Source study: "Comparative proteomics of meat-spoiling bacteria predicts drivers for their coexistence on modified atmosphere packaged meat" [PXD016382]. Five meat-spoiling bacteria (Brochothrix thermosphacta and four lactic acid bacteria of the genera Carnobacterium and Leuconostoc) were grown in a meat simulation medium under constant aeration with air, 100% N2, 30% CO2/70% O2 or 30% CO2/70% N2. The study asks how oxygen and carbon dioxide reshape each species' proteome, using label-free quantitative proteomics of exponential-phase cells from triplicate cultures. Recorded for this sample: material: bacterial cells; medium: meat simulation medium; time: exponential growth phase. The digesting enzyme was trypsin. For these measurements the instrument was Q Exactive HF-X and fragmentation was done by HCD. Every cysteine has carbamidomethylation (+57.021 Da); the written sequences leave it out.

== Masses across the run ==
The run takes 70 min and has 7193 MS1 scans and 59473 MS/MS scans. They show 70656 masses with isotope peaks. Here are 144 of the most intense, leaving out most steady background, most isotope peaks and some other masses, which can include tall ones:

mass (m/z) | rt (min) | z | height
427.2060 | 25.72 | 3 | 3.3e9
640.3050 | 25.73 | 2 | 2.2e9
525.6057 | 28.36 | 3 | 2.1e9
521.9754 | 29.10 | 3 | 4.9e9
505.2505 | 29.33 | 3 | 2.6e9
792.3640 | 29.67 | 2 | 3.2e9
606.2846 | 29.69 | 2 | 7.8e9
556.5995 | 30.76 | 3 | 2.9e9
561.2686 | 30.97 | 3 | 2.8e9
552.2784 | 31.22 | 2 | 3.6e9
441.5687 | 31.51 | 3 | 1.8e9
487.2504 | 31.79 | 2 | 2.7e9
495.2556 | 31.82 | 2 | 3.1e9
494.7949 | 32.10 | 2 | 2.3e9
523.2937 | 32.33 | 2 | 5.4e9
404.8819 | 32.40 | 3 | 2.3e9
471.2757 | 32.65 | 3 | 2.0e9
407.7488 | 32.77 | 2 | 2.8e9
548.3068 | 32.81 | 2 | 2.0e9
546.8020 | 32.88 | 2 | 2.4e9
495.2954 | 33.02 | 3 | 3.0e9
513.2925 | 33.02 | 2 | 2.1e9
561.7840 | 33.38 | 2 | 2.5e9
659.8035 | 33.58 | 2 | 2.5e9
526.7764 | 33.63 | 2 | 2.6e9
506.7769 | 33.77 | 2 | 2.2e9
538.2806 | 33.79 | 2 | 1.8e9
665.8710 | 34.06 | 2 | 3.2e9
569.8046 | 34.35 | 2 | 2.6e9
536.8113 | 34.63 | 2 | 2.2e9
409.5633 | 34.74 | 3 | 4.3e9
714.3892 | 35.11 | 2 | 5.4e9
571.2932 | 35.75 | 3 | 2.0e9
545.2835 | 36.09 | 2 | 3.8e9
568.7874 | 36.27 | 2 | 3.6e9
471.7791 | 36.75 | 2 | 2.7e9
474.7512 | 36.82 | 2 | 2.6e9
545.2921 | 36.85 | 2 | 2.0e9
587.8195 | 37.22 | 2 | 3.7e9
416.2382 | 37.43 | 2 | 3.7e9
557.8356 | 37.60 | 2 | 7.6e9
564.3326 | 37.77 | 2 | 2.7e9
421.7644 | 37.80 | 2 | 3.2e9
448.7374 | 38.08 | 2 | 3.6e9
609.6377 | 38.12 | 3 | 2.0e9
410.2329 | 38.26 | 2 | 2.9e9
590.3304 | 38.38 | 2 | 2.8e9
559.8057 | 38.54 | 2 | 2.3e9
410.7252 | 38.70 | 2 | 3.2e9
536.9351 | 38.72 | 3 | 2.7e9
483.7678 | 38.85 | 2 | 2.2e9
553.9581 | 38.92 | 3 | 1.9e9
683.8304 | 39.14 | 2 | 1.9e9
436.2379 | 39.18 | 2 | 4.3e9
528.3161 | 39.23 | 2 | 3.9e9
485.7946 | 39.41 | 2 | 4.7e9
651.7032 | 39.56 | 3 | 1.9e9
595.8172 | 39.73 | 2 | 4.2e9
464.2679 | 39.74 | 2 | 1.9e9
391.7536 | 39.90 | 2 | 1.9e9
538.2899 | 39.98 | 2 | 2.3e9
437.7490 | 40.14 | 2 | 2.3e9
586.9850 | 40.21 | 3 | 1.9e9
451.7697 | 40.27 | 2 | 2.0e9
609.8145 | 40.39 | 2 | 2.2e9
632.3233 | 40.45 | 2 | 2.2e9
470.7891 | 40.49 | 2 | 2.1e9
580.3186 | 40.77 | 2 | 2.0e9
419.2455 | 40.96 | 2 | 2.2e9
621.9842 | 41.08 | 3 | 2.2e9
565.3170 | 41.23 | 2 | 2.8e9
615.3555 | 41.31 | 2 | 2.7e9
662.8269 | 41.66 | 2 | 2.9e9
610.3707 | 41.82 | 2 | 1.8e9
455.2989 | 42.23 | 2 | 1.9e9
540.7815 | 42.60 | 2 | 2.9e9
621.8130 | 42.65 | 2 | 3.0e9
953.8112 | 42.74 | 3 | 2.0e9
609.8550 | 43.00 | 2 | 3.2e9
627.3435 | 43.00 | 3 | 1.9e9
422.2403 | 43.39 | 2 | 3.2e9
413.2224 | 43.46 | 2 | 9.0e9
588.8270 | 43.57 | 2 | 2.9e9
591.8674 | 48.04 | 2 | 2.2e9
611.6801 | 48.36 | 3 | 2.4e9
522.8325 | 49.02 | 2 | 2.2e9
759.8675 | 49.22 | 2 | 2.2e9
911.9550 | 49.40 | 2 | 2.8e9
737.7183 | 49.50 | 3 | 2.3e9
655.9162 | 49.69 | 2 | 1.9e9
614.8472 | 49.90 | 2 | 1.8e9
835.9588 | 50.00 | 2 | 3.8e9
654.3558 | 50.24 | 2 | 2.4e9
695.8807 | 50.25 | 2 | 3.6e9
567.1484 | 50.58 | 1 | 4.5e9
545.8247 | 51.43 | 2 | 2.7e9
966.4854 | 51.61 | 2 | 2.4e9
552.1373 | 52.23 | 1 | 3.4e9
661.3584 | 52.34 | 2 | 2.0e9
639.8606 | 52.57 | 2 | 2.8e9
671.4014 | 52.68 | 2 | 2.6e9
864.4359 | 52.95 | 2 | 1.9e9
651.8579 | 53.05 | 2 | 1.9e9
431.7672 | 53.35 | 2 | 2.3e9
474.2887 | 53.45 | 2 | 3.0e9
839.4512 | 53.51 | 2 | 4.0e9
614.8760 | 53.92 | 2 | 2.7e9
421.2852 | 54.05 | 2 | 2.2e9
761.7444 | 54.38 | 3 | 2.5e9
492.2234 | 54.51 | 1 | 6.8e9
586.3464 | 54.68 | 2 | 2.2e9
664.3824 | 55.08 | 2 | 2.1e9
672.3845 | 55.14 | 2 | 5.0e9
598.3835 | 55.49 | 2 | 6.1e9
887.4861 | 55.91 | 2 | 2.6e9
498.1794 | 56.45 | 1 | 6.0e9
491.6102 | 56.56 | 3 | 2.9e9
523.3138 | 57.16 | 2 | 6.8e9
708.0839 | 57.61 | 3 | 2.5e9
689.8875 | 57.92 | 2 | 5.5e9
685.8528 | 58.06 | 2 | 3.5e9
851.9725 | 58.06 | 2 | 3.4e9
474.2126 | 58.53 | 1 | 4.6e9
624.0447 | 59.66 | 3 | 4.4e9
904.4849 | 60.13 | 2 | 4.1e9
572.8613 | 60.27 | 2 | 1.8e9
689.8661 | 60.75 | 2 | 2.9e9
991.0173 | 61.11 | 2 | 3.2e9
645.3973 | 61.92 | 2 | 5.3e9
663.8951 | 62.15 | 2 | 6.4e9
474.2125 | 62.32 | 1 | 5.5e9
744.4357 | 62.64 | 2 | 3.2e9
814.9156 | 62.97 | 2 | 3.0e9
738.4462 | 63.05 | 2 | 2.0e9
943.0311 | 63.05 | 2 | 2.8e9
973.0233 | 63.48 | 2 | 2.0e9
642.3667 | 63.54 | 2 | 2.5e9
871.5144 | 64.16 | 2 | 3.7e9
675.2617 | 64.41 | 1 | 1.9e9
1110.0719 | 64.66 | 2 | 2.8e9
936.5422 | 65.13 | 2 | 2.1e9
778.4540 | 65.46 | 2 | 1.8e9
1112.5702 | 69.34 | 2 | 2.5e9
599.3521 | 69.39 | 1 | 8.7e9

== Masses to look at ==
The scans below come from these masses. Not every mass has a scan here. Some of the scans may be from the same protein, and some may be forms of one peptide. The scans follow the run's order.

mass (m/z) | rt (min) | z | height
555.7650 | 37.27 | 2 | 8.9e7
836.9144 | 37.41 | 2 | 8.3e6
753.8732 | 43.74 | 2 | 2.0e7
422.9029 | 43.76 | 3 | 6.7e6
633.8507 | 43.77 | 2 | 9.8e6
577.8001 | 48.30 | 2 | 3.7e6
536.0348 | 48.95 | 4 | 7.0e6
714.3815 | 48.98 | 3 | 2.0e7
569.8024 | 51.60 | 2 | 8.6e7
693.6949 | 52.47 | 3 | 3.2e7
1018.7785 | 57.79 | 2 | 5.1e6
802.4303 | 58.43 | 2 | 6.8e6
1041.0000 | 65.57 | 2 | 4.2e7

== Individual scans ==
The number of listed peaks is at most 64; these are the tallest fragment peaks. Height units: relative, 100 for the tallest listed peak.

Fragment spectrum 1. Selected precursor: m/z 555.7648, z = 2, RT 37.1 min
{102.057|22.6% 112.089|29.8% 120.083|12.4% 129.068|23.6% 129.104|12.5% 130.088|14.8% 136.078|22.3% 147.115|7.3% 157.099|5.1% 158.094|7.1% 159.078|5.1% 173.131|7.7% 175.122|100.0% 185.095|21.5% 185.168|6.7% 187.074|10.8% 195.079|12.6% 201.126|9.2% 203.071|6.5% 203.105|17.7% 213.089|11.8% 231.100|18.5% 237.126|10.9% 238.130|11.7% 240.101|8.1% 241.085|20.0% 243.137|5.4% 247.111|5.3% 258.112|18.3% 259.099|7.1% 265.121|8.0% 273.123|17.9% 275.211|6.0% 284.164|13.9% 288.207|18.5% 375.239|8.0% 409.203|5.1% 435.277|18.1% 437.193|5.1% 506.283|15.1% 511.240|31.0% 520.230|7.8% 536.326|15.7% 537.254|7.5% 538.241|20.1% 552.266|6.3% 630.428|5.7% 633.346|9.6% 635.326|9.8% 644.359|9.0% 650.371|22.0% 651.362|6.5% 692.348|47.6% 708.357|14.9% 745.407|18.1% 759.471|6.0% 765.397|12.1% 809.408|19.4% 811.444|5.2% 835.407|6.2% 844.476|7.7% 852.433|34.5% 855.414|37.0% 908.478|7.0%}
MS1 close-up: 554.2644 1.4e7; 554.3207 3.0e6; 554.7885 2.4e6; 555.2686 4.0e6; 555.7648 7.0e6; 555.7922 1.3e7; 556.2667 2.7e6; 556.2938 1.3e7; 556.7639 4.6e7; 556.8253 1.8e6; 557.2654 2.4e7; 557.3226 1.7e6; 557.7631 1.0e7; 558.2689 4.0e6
Interpreted peaks: y1 = 175.122; y2 = 288.207; y3 = 435.277; y4 = 536.326; y5 = 650.371; y6 = 765.397; y7 = 852.433; b2 = 259.099; y1-17 = 158.094; y5-17 = 633.346; y7-17 = 835.407; b2-18 = 241.085; a1 = 102.057; a2 = 231.100; immonium R-17 = 112.089; immonium F = 120.083
Peptide: EESDNTFLR (0.99)
Source protein: ABC-F family ATPase (CKN69_04110, A0A2R7ZUQ6)

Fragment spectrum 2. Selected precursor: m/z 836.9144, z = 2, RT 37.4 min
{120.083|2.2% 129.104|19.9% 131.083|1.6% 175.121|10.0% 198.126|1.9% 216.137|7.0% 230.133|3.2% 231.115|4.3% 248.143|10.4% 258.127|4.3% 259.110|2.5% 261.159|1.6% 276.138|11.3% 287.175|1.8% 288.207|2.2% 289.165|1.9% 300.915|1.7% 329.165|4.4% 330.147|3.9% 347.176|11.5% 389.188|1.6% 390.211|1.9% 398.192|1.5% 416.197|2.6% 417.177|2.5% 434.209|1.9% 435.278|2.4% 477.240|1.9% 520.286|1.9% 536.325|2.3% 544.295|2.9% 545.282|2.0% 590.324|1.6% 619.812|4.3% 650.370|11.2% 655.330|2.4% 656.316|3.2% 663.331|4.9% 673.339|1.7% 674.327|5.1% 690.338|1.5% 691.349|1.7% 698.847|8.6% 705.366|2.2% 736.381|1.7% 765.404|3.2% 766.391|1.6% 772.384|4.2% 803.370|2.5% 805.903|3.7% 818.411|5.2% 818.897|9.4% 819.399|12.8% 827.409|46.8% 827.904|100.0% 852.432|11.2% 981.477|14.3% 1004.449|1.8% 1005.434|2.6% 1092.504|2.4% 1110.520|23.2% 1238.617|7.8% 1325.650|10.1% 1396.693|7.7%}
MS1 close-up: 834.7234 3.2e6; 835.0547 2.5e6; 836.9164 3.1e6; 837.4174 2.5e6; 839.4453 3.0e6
Interpreted peaks: y1 = 175.121; y2 = 288.207; y3 = 435.278; y4 = 536.325; y5 = 650.370; y6 = 765.404; y7 = 852.432; y8 = 981.477; y9 = 1110.520; y10 = 1238.617; y10^2+ = 619.812; y11 = 1325.650; y11^2+ = 663.331; y12 = 1396.693; y12^2+ = 698.847; y13^2+ = 772.384; b2 = 276.138; b3 = 347.176; b4 = 434.209; b6 = 691.349; y9-18 = 1092.504; y12-17^2+ = 690.338; b2-18 = 258.127; b2-17 = 259.110; b3-18 = 329.165; b3-17 = 330.147; b4-18 = 416.197; b4-17 = 417.177; b5-18 = 544.295; b5-17 = 545.282; b6-18 = 673.339; b6-17 = 674.327; b7-17 = 803.370; b9-18 = 1004.449; b9-17 = 1005.434; a2 = 248.143; precursor-18^2+ = 827.409; precursor-17^2+ = 827.904; int. SK-18 = 198.126; int. SK = 216.137; int. ASK = 287.175; immonium F = 120.083
Peptide: QFASKEESDNTFLR with an M+1 precursor (0.99)
Source protein: ABC-F family ATPase (CKN69_04110, A0A2R7ZUQ6)

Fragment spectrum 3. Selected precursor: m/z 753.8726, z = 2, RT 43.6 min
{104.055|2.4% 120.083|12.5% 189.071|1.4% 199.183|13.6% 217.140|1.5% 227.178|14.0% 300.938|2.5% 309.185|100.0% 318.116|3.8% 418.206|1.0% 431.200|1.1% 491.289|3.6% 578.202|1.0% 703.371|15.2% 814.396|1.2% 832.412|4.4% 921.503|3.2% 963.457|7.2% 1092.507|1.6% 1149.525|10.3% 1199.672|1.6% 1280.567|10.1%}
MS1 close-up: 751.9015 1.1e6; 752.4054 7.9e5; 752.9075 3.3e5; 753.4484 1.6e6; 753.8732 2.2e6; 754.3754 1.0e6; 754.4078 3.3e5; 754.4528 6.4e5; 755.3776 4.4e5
Interpreted peaks: y5 = 491.289; y7 = 703.371; y8 = 832.412; y9 = 963.457; y10 = 1092.507; y11 = 1149.525; y12 = 1280.567; b2 = 227.178; a2 = 199.183; int. MGE = 318.116; int. LMGE = 431.200; immonium M = 104.055
Peptide: ILMGEMEPDTGSVK (0.99)
Source protein: ABC-F family ATPase (CKN69_04110, A0A2R7ZUQ6)

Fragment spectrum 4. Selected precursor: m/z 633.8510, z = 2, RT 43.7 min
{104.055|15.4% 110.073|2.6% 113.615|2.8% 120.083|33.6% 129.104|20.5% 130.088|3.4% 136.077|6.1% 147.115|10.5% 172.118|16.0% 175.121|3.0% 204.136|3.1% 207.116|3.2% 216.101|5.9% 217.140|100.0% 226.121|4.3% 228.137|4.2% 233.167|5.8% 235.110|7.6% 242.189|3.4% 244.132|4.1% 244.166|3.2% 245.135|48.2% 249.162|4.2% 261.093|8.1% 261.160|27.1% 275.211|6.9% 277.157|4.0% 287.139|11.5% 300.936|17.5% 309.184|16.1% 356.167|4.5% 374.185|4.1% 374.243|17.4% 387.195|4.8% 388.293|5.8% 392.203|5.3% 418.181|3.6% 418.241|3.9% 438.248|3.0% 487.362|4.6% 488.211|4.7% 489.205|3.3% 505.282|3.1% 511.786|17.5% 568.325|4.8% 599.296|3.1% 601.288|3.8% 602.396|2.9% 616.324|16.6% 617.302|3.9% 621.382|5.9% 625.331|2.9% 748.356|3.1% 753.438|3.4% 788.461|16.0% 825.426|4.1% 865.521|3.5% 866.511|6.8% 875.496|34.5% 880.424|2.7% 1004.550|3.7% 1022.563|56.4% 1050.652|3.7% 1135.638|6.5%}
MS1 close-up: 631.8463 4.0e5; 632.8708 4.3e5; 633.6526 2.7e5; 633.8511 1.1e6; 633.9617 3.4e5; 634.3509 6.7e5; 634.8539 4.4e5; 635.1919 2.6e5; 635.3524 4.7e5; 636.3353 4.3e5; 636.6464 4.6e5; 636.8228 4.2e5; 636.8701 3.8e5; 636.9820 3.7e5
Interpreted peaks: y1 = 147.115; y2 = 275.211; y3 = 388.293; y4 = 487.362; y5 = 602.396; y7 = 788.461; y8 = 875.496; y8^2+ = 438.248; y9 = 1022.563; y9^2+ = 511.786; y10 = 1135.638; y10^2+ = 568.325; b2 = 245.135; b3 = 392.203; y1-18 = 129.104; y1-17 = 130.088; y9-18 = 1004.550; a2 = 217.140; precursor-17^2+ = 625.331; int. FS-28 = 207.116; int. LF-28 = 233.167; int. FS = 235.110; int. LK = 242.189; int. LF = 261.160; immonium M = 104.055; immonium F = 120.083
Peptide: MLFSGEDVLKK (0.99)
Source protein: ABC-F family ATPase (CKN69_04110, A0A2R7ZUQ6)

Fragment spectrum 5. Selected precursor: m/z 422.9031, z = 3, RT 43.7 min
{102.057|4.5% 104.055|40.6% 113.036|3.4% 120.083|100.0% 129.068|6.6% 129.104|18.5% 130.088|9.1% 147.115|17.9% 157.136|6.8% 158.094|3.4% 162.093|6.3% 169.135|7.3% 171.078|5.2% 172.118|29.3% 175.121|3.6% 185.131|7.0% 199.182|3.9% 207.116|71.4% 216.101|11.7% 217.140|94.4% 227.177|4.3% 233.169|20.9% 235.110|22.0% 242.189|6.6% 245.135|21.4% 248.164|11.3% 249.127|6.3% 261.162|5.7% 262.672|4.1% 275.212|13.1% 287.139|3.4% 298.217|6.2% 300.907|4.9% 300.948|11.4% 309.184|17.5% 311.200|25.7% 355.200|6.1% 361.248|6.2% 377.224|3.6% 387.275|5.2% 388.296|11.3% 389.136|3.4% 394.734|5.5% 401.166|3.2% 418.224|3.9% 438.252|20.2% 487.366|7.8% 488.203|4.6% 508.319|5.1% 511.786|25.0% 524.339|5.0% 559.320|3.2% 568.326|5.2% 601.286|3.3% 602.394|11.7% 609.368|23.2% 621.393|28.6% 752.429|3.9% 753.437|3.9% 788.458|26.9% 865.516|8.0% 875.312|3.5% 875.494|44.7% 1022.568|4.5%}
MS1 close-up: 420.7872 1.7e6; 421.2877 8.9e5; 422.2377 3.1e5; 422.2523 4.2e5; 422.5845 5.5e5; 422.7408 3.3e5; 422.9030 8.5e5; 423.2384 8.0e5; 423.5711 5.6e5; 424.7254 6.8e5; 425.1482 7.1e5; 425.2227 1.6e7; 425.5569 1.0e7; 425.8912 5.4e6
The same neutral mass as scan 4, at another charge and at about the same time. Recurring here: that scan's y4, y5, y7, y8, y8^2+, y9, y9^2+ and y10^2+.
Interpreted peaks: y1 = 147.115; y2 = 275.212; y3 = 388.296; y4 = 487.366; y5 = 602.394; y7 = 788.458; y7^2+ = 394.734; y8 = 875.494; y8^2+ = 438.252; y9 = 1022.568; y9^2+ = 511.786; y10^2+ = 568.326; b2 = 245.135; y1-18 = 129.104; y1-17 = 130.088; y10-18^2+ = 559.320; a2 = 217.140; int. FS-28 = 207.116; int. LF-28 = 233.169; int. FS = 235.110; int. LK = 242.189; int. LF = 261.162; int. SGED = 389.136; immonium E = 102.057; immonium M = 104.055; immonium F = 120.083
Peptide: MLFSGEDVLKK (0.99)
Source protein: ABC-F family ATPase (CKN69_04110, A0A2R7ZUQ6)
Probable second peptide in the scan: TNAILMPHVIR, charge 3, m/z 422.25; its peaks: y1 = 175.121; b2 = 216.101; b3 = 287.139; y3 = 387.275; y4 = 524.339; y5 = 621.393; y6 = 752.429; y7 = 865.516

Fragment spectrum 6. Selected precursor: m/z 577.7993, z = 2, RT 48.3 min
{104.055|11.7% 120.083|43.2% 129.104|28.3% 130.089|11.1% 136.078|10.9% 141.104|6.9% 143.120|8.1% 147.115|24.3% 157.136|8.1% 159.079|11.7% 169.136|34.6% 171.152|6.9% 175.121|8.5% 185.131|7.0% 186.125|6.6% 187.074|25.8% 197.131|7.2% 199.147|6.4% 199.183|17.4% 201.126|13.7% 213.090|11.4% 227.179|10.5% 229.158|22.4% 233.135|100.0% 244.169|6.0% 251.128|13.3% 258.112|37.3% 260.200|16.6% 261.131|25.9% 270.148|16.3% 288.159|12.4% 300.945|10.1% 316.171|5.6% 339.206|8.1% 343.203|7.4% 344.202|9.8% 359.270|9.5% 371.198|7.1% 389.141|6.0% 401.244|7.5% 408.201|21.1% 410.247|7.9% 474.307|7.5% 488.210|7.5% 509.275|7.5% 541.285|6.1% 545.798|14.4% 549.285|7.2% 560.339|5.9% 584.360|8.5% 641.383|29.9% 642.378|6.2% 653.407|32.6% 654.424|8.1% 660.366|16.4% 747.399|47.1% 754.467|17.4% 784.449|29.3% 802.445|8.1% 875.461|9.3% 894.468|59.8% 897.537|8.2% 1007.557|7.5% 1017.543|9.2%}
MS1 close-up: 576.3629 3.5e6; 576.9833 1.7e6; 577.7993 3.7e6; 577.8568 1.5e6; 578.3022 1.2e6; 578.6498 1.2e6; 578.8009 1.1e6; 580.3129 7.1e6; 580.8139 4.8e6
Interpreted peaks: y1 = 147.115; y2 = 260.200; y3 = 359.270; y6 = 660.366; y7 = 747.399; y8 = 894.468; y9 = 1007.557; b2 = 261.131; b3 = 408.201; y1-18 = 129.104; y1-17 = 130.089; b2-64 = 197.131; b3-64 = 344.202; a2 = 233.135; precursor-64^2+ = 545.798; immonium M = 104.055; immonium F = 120.083
Peptide: M(ox)LFSGEDVLK (0.98)
Source protein: ABC-F family ATPase (CKN69_04110, A0A2R7ZUQ6)

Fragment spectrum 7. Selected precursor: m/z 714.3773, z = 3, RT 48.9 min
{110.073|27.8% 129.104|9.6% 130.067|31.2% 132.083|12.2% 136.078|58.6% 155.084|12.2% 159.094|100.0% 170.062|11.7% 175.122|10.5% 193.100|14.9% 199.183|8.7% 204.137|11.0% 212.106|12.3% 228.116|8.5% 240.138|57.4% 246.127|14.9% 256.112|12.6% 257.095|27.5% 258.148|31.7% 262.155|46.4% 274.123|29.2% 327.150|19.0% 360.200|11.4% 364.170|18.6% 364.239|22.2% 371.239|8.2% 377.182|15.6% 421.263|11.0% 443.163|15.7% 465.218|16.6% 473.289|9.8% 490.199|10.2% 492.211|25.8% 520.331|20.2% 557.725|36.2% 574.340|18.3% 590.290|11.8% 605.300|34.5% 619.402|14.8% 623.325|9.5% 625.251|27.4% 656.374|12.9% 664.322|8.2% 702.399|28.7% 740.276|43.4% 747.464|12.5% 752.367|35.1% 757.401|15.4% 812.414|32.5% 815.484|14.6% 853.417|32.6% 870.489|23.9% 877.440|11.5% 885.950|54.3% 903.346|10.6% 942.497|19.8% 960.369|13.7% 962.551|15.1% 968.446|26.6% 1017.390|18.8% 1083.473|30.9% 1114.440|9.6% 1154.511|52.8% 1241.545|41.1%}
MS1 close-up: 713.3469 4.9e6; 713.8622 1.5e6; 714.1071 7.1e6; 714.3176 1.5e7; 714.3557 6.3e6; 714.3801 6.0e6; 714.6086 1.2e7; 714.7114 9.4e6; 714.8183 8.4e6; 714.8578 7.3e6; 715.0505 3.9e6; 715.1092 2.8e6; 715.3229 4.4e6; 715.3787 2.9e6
Interpreted peaks: y1 = 175.122; y3 = 360.200; y4 = 473.289; y5 = 574.340; y6 = 702.399; y7 = 815.484; y8 = 962.551; y14^2+ = 812.414; y15^2+ = 885.950; y16^2+ = 942.497; b3 = 258.148; b11^2+ = 590.290; y15-17^2+ = 877.440; b3-18 = 240.138; immonium H = 110.073
Peptide: GSLLFGSHDHQFIQTIANR (0.99)
Source protein: ABC-F family ATPase (CKN69_04110, A0A2R7ZUQ6)

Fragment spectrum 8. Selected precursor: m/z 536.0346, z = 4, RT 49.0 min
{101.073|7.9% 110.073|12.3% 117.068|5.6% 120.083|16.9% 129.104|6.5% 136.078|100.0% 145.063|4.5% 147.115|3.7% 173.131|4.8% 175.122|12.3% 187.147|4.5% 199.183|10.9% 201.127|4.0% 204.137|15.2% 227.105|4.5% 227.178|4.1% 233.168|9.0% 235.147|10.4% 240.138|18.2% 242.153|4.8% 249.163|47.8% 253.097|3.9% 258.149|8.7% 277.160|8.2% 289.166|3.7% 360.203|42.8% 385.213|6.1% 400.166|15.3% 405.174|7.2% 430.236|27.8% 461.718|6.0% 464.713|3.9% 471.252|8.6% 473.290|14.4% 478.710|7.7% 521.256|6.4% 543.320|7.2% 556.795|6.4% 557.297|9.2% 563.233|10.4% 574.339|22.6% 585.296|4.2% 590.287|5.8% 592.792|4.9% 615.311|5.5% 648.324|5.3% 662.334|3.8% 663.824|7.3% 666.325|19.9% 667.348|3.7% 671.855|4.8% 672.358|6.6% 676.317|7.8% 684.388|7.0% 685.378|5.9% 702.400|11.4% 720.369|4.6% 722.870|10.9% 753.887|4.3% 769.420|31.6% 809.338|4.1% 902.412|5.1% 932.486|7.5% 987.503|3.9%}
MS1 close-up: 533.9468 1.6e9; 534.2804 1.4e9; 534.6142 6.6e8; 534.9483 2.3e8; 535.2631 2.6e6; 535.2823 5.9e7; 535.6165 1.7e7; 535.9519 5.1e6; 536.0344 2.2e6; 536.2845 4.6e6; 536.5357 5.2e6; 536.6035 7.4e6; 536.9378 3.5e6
Same neutral mass as scan 7, at another charge and at about the same time. Shared peaks include scan 7's b3, b11^2+, y1, y3, y4, y5 and y6.
Interpreted peaks: y1 = 175.122; y2 = 289.166; y3 = 360.203; y4 = 473.290; y5 = 574.339; y6 = 702.400; y11^2+ = 671.855; b2 = 145.063; b3 = 258.149; b11^2+ = 590.287; b12^2+ = 663.824; b13^2+ = 720.369; y6-18 = 684.388; y6-17 = 685.378; b3-18 = 240.138; a2 = 117.068; immonium Q = 101.073; immonium H = 110.073; immonium F = 120.083; y11^2+ iso1 = 672.358
Peptide: GSLLFGSHDHQFIQTIANR (0.99)
Source protein: ABC-F family ATPase (CKN69_04110, A0A2R7ZUQ6)

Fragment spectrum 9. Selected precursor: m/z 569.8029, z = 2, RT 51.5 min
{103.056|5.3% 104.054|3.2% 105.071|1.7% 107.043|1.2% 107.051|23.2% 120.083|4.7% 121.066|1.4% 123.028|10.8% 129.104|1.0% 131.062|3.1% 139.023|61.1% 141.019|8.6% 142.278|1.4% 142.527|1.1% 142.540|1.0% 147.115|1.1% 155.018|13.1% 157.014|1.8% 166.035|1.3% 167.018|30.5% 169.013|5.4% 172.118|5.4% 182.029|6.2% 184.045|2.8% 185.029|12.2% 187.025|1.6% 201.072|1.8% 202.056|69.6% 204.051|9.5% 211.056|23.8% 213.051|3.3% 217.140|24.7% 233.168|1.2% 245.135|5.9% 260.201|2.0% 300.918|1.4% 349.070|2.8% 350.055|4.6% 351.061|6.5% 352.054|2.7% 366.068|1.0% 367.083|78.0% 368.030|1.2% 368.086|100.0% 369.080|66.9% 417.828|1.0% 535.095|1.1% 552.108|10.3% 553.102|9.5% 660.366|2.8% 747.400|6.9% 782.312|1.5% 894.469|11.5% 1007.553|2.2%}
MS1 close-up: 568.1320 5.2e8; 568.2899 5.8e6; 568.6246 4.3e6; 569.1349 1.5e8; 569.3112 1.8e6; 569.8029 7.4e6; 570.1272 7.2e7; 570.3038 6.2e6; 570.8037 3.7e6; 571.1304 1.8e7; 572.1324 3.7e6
Compared with scan 6, this peptide measures about 15.99 Da lighter. The peaks in common include scan 6's y1, y2, y6, y7, y8 and y9. Moved by the same mass: that scan's b2 to 245.135.
Interpreted peaks: y1 = 147.115; y2 = 260.201; y6 = 660.366; y7 = 747.400; y8 = 894.469; y9 = 1007.553; b2 = 245.135; y1-18 = 129.104; a2 = 217.140; immonium M = 104.054; immonium F = 120.083
Peptide: MLFSGEDVLK (0.85)
Source protein: ABC-F family ATPase (CKN69_04110, A0A2R7ZUQ6)

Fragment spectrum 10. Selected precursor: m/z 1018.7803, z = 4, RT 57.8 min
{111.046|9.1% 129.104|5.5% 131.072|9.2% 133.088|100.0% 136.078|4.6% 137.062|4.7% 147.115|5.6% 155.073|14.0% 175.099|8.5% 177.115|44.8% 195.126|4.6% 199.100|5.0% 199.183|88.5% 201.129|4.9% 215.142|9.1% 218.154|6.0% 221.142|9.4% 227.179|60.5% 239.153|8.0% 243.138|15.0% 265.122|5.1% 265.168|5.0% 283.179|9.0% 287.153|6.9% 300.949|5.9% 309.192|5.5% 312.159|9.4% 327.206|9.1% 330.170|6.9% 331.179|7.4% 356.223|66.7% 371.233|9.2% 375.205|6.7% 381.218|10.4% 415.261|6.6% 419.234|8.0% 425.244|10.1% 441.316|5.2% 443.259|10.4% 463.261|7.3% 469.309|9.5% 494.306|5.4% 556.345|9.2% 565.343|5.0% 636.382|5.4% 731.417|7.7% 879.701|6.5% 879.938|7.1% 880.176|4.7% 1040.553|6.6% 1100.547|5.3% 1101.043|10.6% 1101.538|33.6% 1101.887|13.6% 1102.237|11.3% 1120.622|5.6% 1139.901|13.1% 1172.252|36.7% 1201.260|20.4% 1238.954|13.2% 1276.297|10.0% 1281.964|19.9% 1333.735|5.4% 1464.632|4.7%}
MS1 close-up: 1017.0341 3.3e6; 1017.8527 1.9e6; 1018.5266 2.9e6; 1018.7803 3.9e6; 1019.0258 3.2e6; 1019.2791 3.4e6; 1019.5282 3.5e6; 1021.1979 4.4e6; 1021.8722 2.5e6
Interpreted peaks: y1 = 147.115; y2 = 218.154; y3 = 381.218; y4 = 494.306; y5 = 565.343; y5^2+ = 283.179; y6 = 636.382; y10 = 1120.622; y12 = 1333.735; y13^2+ = 731.417; y18^2+ = 1040.553; y30^3+ = 1139.901; y31^3+ = 1172.252; y32^3+ = 1201.260; y33^3+ = 1238.954; y34^3+ = 1281.964; b2 = 227.179; b3 = 356.223; b4 = 469.309; b5 = 556.345; y1-18 = 129.104; y2-17 = 201.129; a2 = 199.183; a4 = 441.316; int. IE-28 = 215.142; int. IE = 243.138; int. TY = 265.122; int. EIS-18 = 312.159; int. EIS = 330.170; int. NFL = 375.205; int. AALY = 419.234; int. IEIS = 443.259; immonium Y = 136.078
Peptide: IIEISPN(deam)GVVDRSETTYDNFLEDKNVQEQVAALYAK with an M+2 precursor (0.55); alternatively IIEISPNGVVDRSETTYDNFLEDKNVQEQVAALYAK with an M+3 precursor (0.35)
Source protein: ABC-F family ATPase (CKN69_04110, A0A2R7ZUQ6)

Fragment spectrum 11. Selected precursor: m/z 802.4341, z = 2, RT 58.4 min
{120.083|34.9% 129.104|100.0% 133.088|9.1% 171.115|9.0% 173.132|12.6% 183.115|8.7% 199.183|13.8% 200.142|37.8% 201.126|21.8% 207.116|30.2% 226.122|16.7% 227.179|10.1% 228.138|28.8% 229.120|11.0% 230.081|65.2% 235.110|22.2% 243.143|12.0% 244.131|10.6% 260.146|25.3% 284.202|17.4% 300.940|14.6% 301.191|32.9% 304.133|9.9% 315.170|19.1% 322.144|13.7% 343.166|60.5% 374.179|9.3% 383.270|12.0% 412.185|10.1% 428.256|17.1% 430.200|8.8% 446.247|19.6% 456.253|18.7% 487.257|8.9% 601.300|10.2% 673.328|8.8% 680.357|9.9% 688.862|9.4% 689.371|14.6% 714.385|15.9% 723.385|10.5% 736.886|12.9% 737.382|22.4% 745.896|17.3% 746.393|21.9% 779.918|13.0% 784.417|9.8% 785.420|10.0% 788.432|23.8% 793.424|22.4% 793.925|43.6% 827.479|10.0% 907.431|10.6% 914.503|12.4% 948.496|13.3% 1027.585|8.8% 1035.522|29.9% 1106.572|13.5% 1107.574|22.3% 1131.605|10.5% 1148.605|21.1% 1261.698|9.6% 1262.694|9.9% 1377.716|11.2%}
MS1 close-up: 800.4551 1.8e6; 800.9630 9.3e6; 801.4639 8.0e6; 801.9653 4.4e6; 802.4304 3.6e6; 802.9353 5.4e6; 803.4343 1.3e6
Interpreted peaks: y2 = 244.131; y4 = 487.257; y5 = 601.300; y6 = 714.385; y8 = 948.496; y9 = 1035.522; y10 = 1148.605; y13^2+ = 745.896; b2 = 227.179; b4 = 456.253; y1-18 = 129.104; y2-18 = 226.122; y13-18^2+ = 736.886; y13-17^2+ = 737.382; b7-18 = 785.420; a2 = 199.183; a4 = 428.256; precursor-18^2+ = 793.424; precursor-17^2+ = 793.925; int. SFS-18 = 304.133; int. NIS = 315.170; int. SFS = 322.144; int. LDN = 343.166; int. DNIS = 430.200; immonium F = 120.083; y13^2+ iso1 = 746.393
Peptide: ILDNISFSLNKDD(-h2o)K (0.85)
Source protein: ABC-F family ATPase (CKN69_04110, A0A2R7ZUQ6)

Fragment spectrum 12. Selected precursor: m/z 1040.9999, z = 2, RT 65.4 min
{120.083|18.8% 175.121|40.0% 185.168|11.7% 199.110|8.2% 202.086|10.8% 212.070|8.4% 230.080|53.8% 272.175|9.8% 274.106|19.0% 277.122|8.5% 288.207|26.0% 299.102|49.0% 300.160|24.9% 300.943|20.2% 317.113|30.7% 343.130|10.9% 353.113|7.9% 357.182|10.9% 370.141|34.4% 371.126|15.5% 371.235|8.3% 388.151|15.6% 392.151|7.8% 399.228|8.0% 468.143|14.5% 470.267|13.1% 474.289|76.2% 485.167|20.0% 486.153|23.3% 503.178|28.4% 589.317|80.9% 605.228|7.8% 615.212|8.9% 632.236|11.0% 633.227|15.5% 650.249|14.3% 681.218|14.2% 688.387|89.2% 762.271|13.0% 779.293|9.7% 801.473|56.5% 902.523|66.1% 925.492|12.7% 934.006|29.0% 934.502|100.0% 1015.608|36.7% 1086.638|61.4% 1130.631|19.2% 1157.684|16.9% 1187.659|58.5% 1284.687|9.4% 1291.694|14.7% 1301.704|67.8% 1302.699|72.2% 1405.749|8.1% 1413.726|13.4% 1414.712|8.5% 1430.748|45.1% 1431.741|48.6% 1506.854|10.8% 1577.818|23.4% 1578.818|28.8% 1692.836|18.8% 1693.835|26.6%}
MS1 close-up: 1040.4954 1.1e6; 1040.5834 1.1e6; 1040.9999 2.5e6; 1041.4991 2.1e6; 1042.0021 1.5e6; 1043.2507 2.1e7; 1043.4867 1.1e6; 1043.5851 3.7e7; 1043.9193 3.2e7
Interpreted peaks: y1 = 175.121; y2 = 288.207; y3 = 474.289; y4 = 589.317; y5 = 688.387; y6 = 801.473; y7 = 902.523; y8 = 1015.608; y9 = 1130.631; y10 = 1187.659; y11 = 1301.704; y12 = 1430.748; y13 = 1577.818; y14 = 1692.836; b2 = 230.080; b3 = 317.113; b4 = 388.151; b5 = 503.178; b6 = 650.249; b7 = 779.293; y11-17 = 1284.687; y12-17 = 1413.726; b2-18 = 212.070; b3-18 = 299.102; b4-18 = 370.141; b4-17 = 371.126; b5-18 = 485.167; b5-17 = 486.153; b6-18 = 632.236; b6-17 = 633.227; b7-17 = 762.271; a2 = 202.086; int. SAD = 274.106; int. FE = 277.122; int. DFE = 392.151; immonium F = 120.083; y11 iso1 = 1302.699; y12 iso1 = 1431.741; y13 iso1 = 1578.818; y14 iso1 = 1693.835
Peptide: DNSADFENGDLTIVDWLR with an M+1 precursor (0.99)
Source protein: ABC-F family ATPase (CKN69_04110, A0A2R7ZUQ6)

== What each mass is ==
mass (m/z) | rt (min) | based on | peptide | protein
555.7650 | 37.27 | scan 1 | EESDNTFLR | ABC-F family ATPase (A0A2R7ZUQ6)
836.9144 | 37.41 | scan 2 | QFASKEESDNTFLR with an M+1 precursor | ABC-F family ATPase (A0A2R7ZUQ6)
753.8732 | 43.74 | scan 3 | ILMGEMEPDTGSVK | ABC-F family ATPase (A0A2R7ZUQ6)
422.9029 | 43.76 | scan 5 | MLFSGEDVLKK | ABC-F family ATPase (A0A2R7ZUQ6)
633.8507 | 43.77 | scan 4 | MLFSGEDVLKK | ABC-F family ATPase (A0A2R7ZUQ6)
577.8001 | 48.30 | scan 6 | M(ox)LFSGEDVLK | ABC-F family ATPase (A0A2R7ZUQ6)
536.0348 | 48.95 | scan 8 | GSLLFGSHDHQFIQTIANR | ABC-F family ATPase (A0A2R7ZUQ6)
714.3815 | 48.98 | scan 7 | GSLLFGSHDHQFIQTIANR | ABC-F family ATPase (A0A2R7ZUQ6)
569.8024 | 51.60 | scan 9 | MLFSGEDVLK | ABC-F family ATPase (A0A2R7ZUQ6)
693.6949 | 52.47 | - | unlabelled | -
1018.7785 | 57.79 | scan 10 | IIEISPN(deam)GVVDRSETTYDNFLEDKNVQEQVAALYAK with an M+2 precursor (uncertain) | ABC-F family ATPase (A0A2R7ZUQ6)
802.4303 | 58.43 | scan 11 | ILDNISFSLNKDD(-h2o)K | ABC-F family ATPase (A0A2R7ZUQ6)
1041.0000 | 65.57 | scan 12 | DNSADFENGDLTIVDWLR with an M+1 precursor | ABC-F family ATPase (A0A2R7ZUQ6)

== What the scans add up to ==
- Scans 1, 2, 3, 4, 5, 6, 7, 8, 9, 10, 11 and 12: 9 peptides of ABC-F family ATPase (CKN69_04110, A0A2R7ZUQ6). These scans cover residues 334-347, 364-377, 390-421, 427-437 and 488-542 of its 542 residues.